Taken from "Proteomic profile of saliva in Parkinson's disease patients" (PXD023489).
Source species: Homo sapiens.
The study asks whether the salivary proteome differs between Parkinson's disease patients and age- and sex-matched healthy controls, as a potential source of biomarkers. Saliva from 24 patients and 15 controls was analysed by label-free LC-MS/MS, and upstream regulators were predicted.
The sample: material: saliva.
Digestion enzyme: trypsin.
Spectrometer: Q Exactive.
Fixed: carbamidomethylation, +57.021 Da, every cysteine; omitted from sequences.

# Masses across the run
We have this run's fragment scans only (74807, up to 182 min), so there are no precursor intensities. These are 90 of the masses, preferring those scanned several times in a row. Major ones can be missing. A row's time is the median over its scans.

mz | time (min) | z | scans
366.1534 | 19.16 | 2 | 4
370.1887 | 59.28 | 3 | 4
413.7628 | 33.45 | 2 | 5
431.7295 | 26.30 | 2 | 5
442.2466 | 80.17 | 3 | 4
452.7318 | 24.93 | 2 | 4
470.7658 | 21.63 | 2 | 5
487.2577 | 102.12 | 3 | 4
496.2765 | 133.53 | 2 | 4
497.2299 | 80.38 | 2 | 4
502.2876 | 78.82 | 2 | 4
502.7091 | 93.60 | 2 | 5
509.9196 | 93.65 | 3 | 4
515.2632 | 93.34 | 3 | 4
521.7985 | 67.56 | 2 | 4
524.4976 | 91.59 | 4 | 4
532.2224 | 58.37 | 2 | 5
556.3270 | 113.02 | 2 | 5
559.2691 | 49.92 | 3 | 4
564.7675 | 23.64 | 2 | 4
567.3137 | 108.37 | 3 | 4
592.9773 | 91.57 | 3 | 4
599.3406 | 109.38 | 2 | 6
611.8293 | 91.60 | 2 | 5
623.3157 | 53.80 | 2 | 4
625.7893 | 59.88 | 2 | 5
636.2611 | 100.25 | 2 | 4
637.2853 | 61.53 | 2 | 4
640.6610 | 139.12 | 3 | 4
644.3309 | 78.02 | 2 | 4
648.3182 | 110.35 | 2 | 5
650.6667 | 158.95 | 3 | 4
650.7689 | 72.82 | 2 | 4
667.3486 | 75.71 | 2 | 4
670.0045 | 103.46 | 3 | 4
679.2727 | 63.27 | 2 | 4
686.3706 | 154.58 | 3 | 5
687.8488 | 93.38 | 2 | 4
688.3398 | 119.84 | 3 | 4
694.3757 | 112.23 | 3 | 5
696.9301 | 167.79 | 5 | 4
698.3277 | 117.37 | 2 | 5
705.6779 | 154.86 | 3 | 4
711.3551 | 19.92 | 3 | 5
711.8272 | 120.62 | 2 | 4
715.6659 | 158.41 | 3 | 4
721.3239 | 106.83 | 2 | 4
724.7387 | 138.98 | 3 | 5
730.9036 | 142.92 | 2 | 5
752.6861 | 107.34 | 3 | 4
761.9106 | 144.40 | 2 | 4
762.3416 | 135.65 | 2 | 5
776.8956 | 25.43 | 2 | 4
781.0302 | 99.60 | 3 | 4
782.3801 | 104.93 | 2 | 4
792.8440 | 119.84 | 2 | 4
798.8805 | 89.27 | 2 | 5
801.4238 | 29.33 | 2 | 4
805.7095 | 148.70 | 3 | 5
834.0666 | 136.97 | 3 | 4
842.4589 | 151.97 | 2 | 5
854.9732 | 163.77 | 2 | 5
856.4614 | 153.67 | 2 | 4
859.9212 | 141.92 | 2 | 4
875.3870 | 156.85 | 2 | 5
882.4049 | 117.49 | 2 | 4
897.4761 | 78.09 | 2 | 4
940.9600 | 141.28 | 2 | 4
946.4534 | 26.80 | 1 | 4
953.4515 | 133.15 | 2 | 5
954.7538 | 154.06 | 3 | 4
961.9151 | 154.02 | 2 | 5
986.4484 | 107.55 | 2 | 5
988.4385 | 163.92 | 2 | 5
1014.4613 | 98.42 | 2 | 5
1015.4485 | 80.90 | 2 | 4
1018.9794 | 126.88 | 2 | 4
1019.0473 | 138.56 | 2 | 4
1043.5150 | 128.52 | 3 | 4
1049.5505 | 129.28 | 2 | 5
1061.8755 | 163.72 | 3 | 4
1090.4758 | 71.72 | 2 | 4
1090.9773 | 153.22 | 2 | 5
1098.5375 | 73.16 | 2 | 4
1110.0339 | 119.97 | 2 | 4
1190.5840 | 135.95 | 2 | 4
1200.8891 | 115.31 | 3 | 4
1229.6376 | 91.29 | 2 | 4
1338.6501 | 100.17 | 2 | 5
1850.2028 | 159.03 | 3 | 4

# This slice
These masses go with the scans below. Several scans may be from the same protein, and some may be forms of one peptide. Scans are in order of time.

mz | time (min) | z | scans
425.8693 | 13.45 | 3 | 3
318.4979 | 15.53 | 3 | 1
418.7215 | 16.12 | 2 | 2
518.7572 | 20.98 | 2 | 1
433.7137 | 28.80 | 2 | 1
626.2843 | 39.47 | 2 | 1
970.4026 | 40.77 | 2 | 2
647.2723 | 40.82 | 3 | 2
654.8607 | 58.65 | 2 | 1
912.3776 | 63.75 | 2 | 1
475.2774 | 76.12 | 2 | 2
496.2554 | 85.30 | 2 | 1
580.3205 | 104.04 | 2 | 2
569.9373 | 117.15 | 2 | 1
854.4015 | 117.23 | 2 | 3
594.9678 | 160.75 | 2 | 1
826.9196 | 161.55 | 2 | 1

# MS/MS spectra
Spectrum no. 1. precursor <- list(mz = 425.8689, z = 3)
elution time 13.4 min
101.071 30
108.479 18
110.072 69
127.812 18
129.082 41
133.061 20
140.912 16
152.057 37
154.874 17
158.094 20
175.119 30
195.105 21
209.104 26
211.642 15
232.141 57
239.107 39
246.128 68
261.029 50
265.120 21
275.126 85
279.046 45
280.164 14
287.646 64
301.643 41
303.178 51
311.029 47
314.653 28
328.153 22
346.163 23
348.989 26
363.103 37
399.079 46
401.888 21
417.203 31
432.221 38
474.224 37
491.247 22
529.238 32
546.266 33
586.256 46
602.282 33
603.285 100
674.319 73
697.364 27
Marked peaks: 175.119 -> y1 +R, 232.141 -> y2 +G, 303.178 -> y3 +A, 432.221 -> y4 +E, 546.266 -> y5 +N, 603.285 -> y6 +G, 674.319 -> y7 +A, 275.126 -> b2 +HH, 346.163 -> b3 +A, 417.203 -> b4 +A, 209.104 -> b4++, 474.224 -> b5 +G, 602.282 -> b6 +Q, 301.643 -> b6++, 158.094 -> y1-NH3, 529.238 -> y5-NH3, 265.120 -> y5-NH3++, 586.256 -> y6-NH3, 328.153 -> b3-H2O, 101.071 -> immonium Q, 110.072 -> immonium H
Candidate: HHAAGQAGNEAGR
Assignment confidence: firm
Source protein: Suprabasin (SBSN, Q6UWP8)

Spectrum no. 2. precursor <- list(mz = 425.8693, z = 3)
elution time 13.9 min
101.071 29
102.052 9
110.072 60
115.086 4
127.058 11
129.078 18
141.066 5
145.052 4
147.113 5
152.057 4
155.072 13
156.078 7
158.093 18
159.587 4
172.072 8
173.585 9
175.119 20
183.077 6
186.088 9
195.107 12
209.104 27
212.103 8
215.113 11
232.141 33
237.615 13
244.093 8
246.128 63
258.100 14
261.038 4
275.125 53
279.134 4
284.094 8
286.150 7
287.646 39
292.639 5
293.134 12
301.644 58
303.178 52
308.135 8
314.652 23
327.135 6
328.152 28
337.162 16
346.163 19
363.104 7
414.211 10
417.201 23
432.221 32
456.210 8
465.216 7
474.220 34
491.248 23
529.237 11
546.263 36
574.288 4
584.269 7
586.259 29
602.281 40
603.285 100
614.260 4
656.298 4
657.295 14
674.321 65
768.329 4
Same precursor as scan 1. Shared peaks include that scan's b6++, y1, y2, y3, y4, y5, y6 and y7.
Marked peaks: 175.119 -> y1 +R, 232.141 -> y2 +G, 303.178 -> y3 +A, 432.221 -> y4 +E, 546.263 -> y5 +N, 603.285 -> y6 +G, 674.321 -> y7 +A, 275.125 -> b2 +HH, 346.163 -> b3 +A, 173.585 -> b3++, 417.201 -> b4 +A, 209.104 -> b4++, 474.220 -> b5 +G, 237.615 -> b5++, 602.281 -> b6 +Q, 301.644 -> b6++, 337.162 -> b7++ +A, 158.093 -> y1-NH3, 215.113 -> y2-NH3, 286.150 -> y3-NH3, 414.211 -> y4-H2O, 529.237 -> y5-NH3, 586.259 -> y6-NH3, 657.295 -> y7-NH3, 328.152 -> b3-H2O, 456.210 -> b5-H2O, 584.269 -> b6-H2O, 292.639 -> b6-H2O++, 293.134 -> b6-NH3++, 656.298 -> b7-NH3, 574.288 -> a6, 172.072 -> int(GN), 186.088 -> int(GQ), 244.093 -> int(NE), 101.071 -> immonium Q, 110.072 -> immonium H
Candidate: HHAAGQAGNEAGR
Assignment confidence: firm
Source protein: Suprabasin (SBSN, Q6UWP8)

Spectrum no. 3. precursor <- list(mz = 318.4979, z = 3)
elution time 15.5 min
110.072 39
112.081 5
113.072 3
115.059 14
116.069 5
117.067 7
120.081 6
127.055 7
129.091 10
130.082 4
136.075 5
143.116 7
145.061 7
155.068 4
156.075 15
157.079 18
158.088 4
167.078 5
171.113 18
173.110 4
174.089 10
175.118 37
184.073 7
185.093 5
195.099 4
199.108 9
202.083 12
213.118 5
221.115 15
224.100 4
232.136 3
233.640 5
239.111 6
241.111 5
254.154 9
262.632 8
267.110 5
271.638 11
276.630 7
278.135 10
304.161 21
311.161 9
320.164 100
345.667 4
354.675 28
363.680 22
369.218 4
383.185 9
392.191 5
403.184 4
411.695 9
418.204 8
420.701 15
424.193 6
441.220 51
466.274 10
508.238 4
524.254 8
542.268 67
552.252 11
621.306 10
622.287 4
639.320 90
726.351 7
Marked peaks: 175.118 -> y1 +R, 304.161 -> y2 +E, 441.220 -> y3 +H, 221.115 -> y3++, 726.351 -> y6 +LDG, 363.680 -> y6++, 424.193 -> y3-NH3, 241.111 -> y4-NH3++, 354.675 -> y6-H2O++, 110.072 -> immonium H
Candidate: VQLDGHER
Assignment confidence: good
Source protein: Protein orai-2 (ORAI2, Q96SN7)

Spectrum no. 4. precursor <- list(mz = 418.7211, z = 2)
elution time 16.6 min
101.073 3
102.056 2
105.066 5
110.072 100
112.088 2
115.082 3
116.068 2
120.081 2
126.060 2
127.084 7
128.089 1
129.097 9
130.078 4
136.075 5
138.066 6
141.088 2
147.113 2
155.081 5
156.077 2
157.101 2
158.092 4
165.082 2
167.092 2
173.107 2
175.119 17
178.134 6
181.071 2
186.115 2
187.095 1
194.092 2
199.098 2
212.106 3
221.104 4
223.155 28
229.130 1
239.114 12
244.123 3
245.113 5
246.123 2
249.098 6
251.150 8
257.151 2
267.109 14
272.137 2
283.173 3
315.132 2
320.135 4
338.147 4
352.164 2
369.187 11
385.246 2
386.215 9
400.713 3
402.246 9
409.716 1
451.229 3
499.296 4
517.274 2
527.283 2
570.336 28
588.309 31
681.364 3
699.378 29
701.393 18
Marked peaks: 175.119 -> y1 +R, 386.215 -> y3 +PN, 499.296 -> y4 +L, 570.336 -> y5 +A, 699.378 -> y6 +E, 267.109 -> b2 +HE, 338.147 -> b3 +A, 451.229 -> b4 +L, 158.092 -> y1-NH3, 272.137 -> y2-NH3, 369.187 -> y3-NH3, 681.364 -> y6-H2O, 249.098 -> b2-H2O, 320.135 -> b3-H2O, 239.114 -> a2, 409.716 -> parent-H2O++, 102.056 -> immonium E, 110.072 -> immonium H, 112.088 -> immonium R-NH3
Candidate: HEALPNR
Assignment confidence: firm
Source protein: Immunoglobulin heavy constant mu (IGHM, P01871) (or a close relative)

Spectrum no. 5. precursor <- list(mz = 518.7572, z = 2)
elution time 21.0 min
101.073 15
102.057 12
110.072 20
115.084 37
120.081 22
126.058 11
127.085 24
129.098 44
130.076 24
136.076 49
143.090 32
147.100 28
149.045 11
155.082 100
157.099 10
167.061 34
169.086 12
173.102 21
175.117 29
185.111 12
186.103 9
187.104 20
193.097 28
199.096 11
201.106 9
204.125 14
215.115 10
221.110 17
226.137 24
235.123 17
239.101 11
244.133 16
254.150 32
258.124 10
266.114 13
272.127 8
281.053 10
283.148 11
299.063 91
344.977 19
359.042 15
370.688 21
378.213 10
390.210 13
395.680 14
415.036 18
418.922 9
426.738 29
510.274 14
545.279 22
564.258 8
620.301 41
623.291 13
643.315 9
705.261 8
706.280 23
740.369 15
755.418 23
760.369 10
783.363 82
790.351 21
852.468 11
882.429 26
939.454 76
Marked peaks: 175.117 -> y1 +R, 390.210 -> y3 +TN, 620.301 -> y5 +TE, 783.363 -> y6 +Y, 882.429 -> y7 +V, 939.454 -> y8 +G, 155.082 -> b2 +PG, 254.150 -> b3 +V, 127.085 -> a2, 136.076 -> immonium Y
Candidate: PGVYTETNR
Assignment confidence: firm
Source protein: Sciellin (SCEL, O95171)

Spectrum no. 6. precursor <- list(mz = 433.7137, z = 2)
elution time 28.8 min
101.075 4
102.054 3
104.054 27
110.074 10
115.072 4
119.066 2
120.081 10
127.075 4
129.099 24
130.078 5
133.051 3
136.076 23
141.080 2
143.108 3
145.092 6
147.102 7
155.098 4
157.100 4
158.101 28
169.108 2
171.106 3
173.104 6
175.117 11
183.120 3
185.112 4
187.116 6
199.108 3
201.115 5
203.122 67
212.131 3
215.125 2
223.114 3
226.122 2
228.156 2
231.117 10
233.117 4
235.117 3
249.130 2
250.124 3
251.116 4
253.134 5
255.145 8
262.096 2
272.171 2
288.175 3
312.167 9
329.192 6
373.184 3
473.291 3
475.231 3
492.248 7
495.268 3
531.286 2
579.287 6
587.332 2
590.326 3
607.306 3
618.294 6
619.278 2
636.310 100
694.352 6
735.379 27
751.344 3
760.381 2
Marked peaks: 175.117 -> y1 +R, 272.171 -> y2 +P, 329.192 -> y3 +G, 492.248 -> y4 +Y, 579.287 -> y5 +S, 636.310 -> y6 +G, 735.379 -> y7 +V, 231.117 -> b2 +MV, 255.145 -> y2-NH3, 312.167 -> y3-NH3, 475.231 -> y4-NH3, 618.294 -> y6-H2O, 619.278 -> y6-NH3, 203.122 -> a2, 104.054 -> immonium M, 136.076 -> immonium Y
Candidate: MVGSYGPR
Assignment confidence: firm
Source protein: Rho GDP-dissociation inhibitor 2 (ARHGDIB, P52566) (or a close relative)

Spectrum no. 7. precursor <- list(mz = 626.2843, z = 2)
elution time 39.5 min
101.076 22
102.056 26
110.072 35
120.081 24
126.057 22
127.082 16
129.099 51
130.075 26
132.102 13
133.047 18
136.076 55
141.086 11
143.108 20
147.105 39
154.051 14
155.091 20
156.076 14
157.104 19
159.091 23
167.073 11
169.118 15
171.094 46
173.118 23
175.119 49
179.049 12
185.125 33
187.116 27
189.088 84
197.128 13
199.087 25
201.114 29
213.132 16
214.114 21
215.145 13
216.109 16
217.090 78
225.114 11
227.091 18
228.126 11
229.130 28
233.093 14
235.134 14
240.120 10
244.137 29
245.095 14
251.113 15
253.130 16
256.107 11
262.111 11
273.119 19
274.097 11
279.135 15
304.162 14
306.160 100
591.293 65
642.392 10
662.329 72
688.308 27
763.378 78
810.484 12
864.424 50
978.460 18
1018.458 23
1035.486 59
Marked peaks: 175.119 -> y1 +R, 306.160 -> y2 +M, 591.293 -> y5 +GLD, 662.329 -> y6 +A, 763.378 -> y7 +T, 864.424 -> y8 +T, 978.460 -> y9 +N, 1035.486 -> y10 +G, 1018.458 -> y10-NH3, 189.088 -> a2, 273.119 -> int(GNT), 102.056 -> immonium E
Candidate: SEGNTTAGLDMR
Assignment confidence: firm
Source protein: T-complex protein 1 subunit beta (CCT2, P78371)

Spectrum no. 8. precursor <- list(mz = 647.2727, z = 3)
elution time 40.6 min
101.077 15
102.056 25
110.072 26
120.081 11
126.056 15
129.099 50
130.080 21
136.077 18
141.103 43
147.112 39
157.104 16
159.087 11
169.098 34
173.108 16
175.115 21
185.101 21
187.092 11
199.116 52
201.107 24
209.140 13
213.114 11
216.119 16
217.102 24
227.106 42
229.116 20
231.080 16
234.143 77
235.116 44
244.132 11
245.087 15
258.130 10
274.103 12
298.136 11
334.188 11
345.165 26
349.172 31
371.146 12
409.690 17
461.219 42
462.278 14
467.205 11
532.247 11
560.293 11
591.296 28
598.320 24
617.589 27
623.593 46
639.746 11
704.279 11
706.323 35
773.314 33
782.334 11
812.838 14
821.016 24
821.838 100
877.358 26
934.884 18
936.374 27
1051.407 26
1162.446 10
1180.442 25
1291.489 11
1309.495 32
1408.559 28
Marked peaks: 147.112 -> y1 +K, 234.143 -> y2 +S, 349.172 -> y3 +D, 591.296 -> y5 +EL, 706.323 -> y6 +D, 936.374 -> y8 +DD, 1051.407 -> y9 +D, 1180.442 -> y10 +E, 1309.495 -> y11 +E, 1408.559 -> y12 +V, 773.314 -> y13++ +H, 821.838 -> y14++ +P, 934.884 -> y16++ +PE, 623.593 -> y16+++, 169.098 -> b2 +AP, 298.136 -> b3 +E, 532.247 -> b5 +PH, 1162.446 -> y10-H2O, 1291.489 -> y11-H2O, 812.838 -> y14-H2O++, 877.358 -> y15-H2O++, 141.103 -> a2, 229.116 -> int(VE), 235.116 -> int(PH), 334.188 -> int(PHV), 102.056 -> immonium E, 110.072 -> immonium H
Candidate: APEPHVEEDDDDELDSK
Assignment confidence: firm
Source protein: Rho GDP-dissociation inhibitor 2 (ARHGDIB, P52566)

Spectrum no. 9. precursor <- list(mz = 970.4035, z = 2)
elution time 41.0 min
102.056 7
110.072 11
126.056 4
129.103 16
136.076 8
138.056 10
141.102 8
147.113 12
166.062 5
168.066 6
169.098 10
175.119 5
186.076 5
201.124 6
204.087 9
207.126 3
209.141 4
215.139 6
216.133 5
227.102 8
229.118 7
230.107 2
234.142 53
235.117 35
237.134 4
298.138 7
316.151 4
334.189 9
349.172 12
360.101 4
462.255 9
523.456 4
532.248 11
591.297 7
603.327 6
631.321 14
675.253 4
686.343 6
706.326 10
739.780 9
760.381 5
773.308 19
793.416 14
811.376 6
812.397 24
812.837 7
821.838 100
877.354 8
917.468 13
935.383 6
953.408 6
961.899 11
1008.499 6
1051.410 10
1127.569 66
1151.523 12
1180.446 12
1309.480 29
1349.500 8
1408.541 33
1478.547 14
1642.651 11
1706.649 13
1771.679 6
Same neutral mass as scan 8, at another charge and at about the same time. The peaks in common include scan 8's y5, y6, y9, y10, y11, y12, y13++ and y14++.
Marked peaks: 147.113 -> y1 +K, 234.142 -> y2 +S, 349.172 -> y3 +D, 462.255 -> y4 +L, 591.297 -> y5 +E, 706.326 -> y6 +D, 1051.410 -> y9 +DDD, 1180.446 -> y10 +E, 1309.480 -> y11 +E, 1408.541 -> y12 +V, 773.308 -> y13++ +H, 1642.651 -> y14 +P, 821.838 -> y14++, 1771.679 -> y15 +E, 169.098 -> b2 +AP, 298.138 -> b3 +E, 532.248 -> b5 +PH, 631.321 -> b6 +V, 1349.500 -> b12, 675.253 -> b12++, 1478.547 -> b13 +E, 739.780 -> b13++, 1706.649 -> b15 +LD, 129.103 -> y1-H2O, 216.133 -> y2-H2O, 812.837 -> y14-H2O++, 877.354 -> y15-H2O++, 141.102 -> a2, 961.899 -> parent-NH3++, 201.124 -> int(VE-CO), 209.141 -> int(HV-CO), 227.102 -> int(PE), 229.118 -> int(VE), 235.117 -> int(PH), 237.134 -> int(HV), 316.151 -> int(LDS), 360.101 -> int(EDD), 102.056 -> immonium E, 110.072 -> immonium H
Candidate: APEPHVEEDDDDELDSK
Assignment confidence: firm
Source protein: Rho GDP-dissociation inhibitor 2 (ARHGDIB, P52566)

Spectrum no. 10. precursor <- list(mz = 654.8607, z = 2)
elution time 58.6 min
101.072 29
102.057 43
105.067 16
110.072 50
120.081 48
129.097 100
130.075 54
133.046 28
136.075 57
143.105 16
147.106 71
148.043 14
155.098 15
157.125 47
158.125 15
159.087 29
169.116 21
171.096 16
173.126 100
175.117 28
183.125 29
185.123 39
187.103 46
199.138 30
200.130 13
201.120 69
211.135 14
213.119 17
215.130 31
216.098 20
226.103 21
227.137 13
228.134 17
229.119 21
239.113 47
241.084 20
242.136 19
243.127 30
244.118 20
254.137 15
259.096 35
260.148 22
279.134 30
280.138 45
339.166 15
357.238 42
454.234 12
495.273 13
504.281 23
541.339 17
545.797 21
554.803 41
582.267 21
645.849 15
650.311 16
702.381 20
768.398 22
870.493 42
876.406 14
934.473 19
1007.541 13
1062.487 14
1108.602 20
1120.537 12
Marked peaks: 541.339 -> y5, 870.493 -> y8 +TDL, 1007.541 -> y9 +H, 504.281 -> y9++, 1108.602 -> y10 +T, 554.803 -> y10++, 201.120 -> b2 +TV, 768.398 -> b7, 495.273 -> y9-H2O++, 545.797 -> y10-H2O++, 934.473 -> b9-H2O, 173.126 -> a2, 645.849 -> parent-H2O++, 110.072 -> immonium H
Candidate: TVTHTDLPSPLK
Assignment confidence: tentative
Source protein: Immunoglobulin heavy constant mu (IGHM, P01871) (or a close relative), if the peptide is right

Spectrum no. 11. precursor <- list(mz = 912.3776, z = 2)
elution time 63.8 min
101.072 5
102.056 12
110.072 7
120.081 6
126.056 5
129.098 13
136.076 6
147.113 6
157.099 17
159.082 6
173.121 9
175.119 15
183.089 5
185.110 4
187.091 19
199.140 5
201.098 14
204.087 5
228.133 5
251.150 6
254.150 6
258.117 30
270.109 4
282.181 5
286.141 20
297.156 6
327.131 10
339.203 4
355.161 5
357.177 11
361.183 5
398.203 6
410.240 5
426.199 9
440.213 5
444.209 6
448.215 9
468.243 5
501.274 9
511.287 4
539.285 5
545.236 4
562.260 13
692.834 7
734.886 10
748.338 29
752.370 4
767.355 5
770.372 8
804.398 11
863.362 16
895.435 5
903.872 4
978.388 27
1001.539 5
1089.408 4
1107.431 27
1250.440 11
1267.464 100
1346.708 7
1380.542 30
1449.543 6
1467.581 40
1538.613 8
Marked peaks: 175.119 -> y1 +R, 361.183 -> y3 +GE, 448.215 -> y4 +S, 562.260 -> y5 +N, 748.338 -> y6 +W, 863.362 -> y7 +D, 978.388 -> y8 +D, 1107.431 -> y9 +E, 1267.464 -> y10 +C, 1380.542 -> y11 +I, 1467.581 -> y12 +S, 1538.613 -> y13 +A, 157.099 -> b2 +VG, 286.141 -> b3 +E, 357.177 -> b4 +A, 444.209 -> b5 +S, 545.236 -> y5-NH3, 1089.408 -> y9-H2O, 1250.440 -> y10-NH3, 426.199 -> b5-H2O, 539.285 -> b6-H2O, 903.872 -> parent-NH3++, 102.056 -> immonium E
Candidate: VGEASICEDDWNSGER
Assignment confidence: firm
Source protein: Immunoglobulin heavy constant mu (IGHM, P01871)

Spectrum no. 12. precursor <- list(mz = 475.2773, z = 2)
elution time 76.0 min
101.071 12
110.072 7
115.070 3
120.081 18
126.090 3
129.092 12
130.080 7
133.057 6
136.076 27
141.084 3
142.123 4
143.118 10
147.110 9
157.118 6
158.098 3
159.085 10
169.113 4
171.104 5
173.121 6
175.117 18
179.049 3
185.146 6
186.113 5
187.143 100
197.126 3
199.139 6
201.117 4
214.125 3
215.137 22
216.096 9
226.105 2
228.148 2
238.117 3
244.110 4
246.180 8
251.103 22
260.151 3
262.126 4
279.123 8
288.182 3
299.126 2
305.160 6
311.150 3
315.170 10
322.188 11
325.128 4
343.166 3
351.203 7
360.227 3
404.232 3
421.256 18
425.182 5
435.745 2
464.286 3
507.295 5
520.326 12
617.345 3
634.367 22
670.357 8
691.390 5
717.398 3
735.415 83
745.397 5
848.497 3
Marked peaks: 175.117 -> y1 +R, 322.188 -> y2 +F, 421.256 -> y3 +V, 520.326 -> y4 +V, 634.367 -> y5 +N, 735.415 -> y6 +T, 848.497 -> y7 +L, 215.137 -> b2 +TL, 305.160 -> y2-NH3, 404.232 -> y3-NH3, 617.345 -> y5-NH3, 717.398 -> y6-H2O, 197.126 -> b2-H2O, 187.143 -> a2, 216.096 -> int(TN), 120.081 -> immonium F
Candidate: TLTNVVFR
Assignment confidence: firm
Source protein: Protein-glutamine gamma-glutamyltransferase K (TGM1, P22735)

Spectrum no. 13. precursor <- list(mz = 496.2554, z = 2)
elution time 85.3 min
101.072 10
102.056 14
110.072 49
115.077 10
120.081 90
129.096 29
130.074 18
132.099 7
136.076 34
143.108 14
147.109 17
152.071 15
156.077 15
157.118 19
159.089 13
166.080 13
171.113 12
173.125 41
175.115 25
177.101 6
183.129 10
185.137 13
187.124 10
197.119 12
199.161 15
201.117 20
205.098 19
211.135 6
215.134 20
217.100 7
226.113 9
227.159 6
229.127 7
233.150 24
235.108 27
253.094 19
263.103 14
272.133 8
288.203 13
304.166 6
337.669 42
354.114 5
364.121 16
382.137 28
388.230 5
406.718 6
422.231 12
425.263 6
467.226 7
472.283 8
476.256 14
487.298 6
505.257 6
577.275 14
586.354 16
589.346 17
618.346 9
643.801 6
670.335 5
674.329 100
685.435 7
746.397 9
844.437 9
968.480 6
Marked peaks: 175.115 -> y1 +R, 288.203 -> y2 +L, 577.275 -> y4 +CE, 674.329 -> y5 +P, 337.669 -> y5++, 844.437 -> y7 +GI, 205.098 -> b2 +FG, 177.101 -> a2, 102.056 -> immonium E, 120.081 -> immonium F
Candidate: FGIPCELR
Assignment confidence: firm
Source protein: Bifunctional phosphoribosylaminoimidazole carboxylase/phosphoribosylaminoimidazole succinocarboxamide synthetase (PAICS, P22234)

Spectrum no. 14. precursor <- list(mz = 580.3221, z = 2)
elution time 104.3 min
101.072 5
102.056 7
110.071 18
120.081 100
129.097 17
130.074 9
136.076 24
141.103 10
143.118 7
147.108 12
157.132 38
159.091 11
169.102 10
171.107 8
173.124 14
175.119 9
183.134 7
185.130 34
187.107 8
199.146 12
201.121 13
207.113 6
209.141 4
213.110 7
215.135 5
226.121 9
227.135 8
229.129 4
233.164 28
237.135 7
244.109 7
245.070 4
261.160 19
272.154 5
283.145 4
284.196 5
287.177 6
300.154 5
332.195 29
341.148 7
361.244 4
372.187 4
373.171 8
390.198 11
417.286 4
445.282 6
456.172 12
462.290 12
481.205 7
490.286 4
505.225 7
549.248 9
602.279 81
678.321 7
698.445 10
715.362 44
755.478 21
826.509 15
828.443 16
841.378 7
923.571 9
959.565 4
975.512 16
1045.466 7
Marked peaks: 390.198 -> y3 +QDK, 505.225 -> y4 +D, 602.279 -> y5 +P, 715.362 -> y6 +L, 828.443 -> y7 +I, 975.512 -> y8 +F, 185.130 -> b2 +AL, 332.195 -> b3 +F, 445.282 -> b4 +I, 372.187 -> y3-H2O, 373.171 -> y3-NH3, 157.132 -> a2, 417.286 -> a4, 233.164 -> int(LF-CO), 261.160 -> int(LF), 341.148 -> int(PDQ), 456.172 -> int(PDQD), 101.072 -> immonium Q, 120.081 -> immonium F
Candidate: ALFILPDQDK
Assignment confidence: firm
Source protein: Alpha-1-antichymotrypsin (SERPINA3, P01011)

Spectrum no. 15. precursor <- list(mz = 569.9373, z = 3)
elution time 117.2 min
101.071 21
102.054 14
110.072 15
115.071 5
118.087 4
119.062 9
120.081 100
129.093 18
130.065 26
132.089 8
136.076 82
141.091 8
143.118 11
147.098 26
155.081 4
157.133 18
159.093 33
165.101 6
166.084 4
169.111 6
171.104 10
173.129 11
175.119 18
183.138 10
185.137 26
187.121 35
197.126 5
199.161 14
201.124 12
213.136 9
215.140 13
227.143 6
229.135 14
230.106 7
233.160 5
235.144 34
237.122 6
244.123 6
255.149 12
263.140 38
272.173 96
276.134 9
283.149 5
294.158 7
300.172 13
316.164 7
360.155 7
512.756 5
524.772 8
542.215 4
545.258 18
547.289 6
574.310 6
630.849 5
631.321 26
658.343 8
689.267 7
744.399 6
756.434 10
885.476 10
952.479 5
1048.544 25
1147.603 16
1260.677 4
Marked peaks: 175.119 -> y1 +R, 272.173 -> y2 +P, 631.321 -> y5 +PFD, 316.164 -> y5++, 744.399 -> y6 +L, 255.149 -> y2-NH3, 360.155 -> int(PFD), 101.071 -> immonium Q, 102.054 -> immonium E, 120.081 -> immonium F
Candidate: TQSDAGEFQLPFDPR
Assignment confidence: good
Source protein: Protein-glutamine gamma-glutamyltransferase K (TGM1, P22735)

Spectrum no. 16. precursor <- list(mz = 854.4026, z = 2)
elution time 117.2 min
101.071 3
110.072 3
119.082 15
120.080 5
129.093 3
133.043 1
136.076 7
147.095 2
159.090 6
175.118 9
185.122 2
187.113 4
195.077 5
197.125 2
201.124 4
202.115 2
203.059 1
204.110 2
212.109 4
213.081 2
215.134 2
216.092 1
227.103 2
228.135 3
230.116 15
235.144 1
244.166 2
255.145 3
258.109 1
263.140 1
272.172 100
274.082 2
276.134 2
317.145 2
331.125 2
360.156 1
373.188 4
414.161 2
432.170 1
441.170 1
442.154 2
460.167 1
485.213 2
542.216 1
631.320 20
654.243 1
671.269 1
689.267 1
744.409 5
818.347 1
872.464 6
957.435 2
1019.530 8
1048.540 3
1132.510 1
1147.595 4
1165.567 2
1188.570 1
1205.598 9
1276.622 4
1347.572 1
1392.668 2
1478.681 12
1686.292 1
The same neutral mass as scan 15, at another charge and at about the same time. The peaks in common include that scan's y1, y2, y5 and y6.
Marked peaks: 175.118 -> y1 +R, 272.172 -> y2 +P, 631.320 -> y5 +PFD, 744.409 -> y6 +L, 872.464 -> y7 +Q, 1019.530 -> y8 +F, 1205.598 -> y10 +GE, 1276.622 -> y11 +A, 1478.681 -> y13 +SD, 230.116 -> b2 +TQ, 317.145 -> b3 +S, 432.170 -> b4 +D, 689.267 -> b7 +AGE, 255.145 -> y2-NH3, 1188.570 -> y10-NH3, 414.161 -> b4-H2O, 542.216 -> b6-H2O, 671.269 -> b7-H2O, 818.347 -> b8-H2O, 258.109 -> int(AGE), 276.134 -> int(FQ), 331.125 -> int(QSD), 360.156 -> int(PFD), 101.071 -> immonium Q, 120.080 -> immonium F
Candidate: TQSDAGEFQLPFDPR
Assignment confidence: firm
Source protein: Protein-glutamine gamma-glutamyltransferase K (TGM1, P22735)

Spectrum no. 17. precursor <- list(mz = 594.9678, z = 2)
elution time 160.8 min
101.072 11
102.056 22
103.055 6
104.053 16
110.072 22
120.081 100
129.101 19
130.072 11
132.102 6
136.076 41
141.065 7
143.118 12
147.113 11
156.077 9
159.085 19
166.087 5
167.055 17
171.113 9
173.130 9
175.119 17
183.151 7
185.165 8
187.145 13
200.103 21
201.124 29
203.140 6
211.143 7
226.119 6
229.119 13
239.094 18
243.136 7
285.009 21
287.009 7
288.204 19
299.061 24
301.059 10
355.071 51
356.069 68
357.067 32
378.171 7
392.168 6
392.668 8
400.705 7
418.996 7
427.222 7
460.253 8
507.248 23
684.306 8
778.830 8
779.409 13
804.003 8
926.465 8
Marked peaks: nothing assigned
Candidate: no confident match

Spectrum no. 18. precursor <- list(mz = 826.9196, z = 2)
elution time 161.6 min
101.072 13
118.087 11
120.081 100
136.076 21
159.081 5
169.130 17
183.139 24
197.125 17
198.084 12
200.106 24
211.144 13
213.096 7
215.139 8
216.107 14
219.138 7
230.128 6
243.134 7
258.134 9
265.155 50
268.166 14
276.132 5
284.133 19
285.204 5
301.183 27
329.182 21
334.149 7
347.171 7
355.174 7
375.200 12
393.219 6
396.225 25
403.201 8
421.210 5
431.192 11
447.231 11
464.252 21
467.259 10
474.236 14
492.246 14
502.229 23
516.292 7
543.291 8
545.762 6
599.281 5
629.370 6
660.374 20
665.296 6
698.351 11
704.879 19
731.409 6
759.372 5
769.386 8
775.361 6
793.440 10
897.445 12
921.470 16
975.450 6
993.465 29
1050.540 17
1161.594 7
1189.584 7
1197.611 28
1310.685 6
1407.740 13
Marked peaks: nothing assigned
Candidate: unknown

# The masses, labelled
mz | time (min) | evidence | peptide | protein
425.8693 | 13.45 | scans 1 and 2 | HHAAGQAGNEAGR | SBSN
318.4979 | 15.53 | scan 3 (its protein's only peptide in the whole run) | VQLDGHER | ORAI2 (rests on one peptide)
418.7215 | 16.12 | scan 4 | HEALPNR | IGHM (or a close relative)
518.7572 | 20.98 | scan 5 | PGVYTETNR | SCEL
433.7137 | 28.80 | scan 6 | MVGSYGPR | ARHGDIB (or a close relative)
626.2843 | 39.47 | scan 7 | SEGNTTAGLDMR | CCT2
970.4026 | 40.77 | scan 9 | APEPHVEEDDDDELDSK | ARHGDIB
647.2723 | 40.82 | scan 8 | APEPHVEEDDDDELDSK | ARHGDIB
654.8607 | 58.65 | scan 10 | TVTHTDLPSPLK (only a guess) | IGHM (or a close relative), if the peptide is right
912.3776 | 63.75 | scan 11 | VGEASICEDDWNSGER | IGHM
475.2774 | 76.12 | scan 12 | TLTNVVFR | TGM1
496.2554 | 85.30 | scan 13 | FGIPCELR | PAICS
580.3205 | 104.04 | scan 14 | ALFILPDQDK | SERPINA3
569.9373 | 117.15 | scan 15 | TQSDAGEFQLPFDPR | TGM1
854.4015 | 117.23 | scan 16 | TQSDAGEFQLPFDPR | TGM1
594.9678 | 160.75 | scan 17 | unlabelled | -
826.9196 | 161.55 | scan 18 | unlabelled | -

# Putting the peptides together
- Scans 4 and 11: 2 peptides of Immunoglobulin heavy constant mu (IGHM, P01871). These scans cover residues 285-300 and 417-423 of its 474 residues. 1 of the peptides could also come from a close relative. Scan 10 may belong here too.
- Scans 6, 8 and 9: 2 peptides of Rho GDP-dissociation inhibitor 2 (ARHGDIB, P52566). These scans cover residues 5-21 and 142-149 of its 201 residues. 1 of the peptides could also come from a close relative.
- Scans 12, 15 and 16: 2 peptides of Protein-glutamine gamma-glutamyltransferase K (TGM1, P22735). These scans cover residues 226-240 and 720-727 of its 817 residues.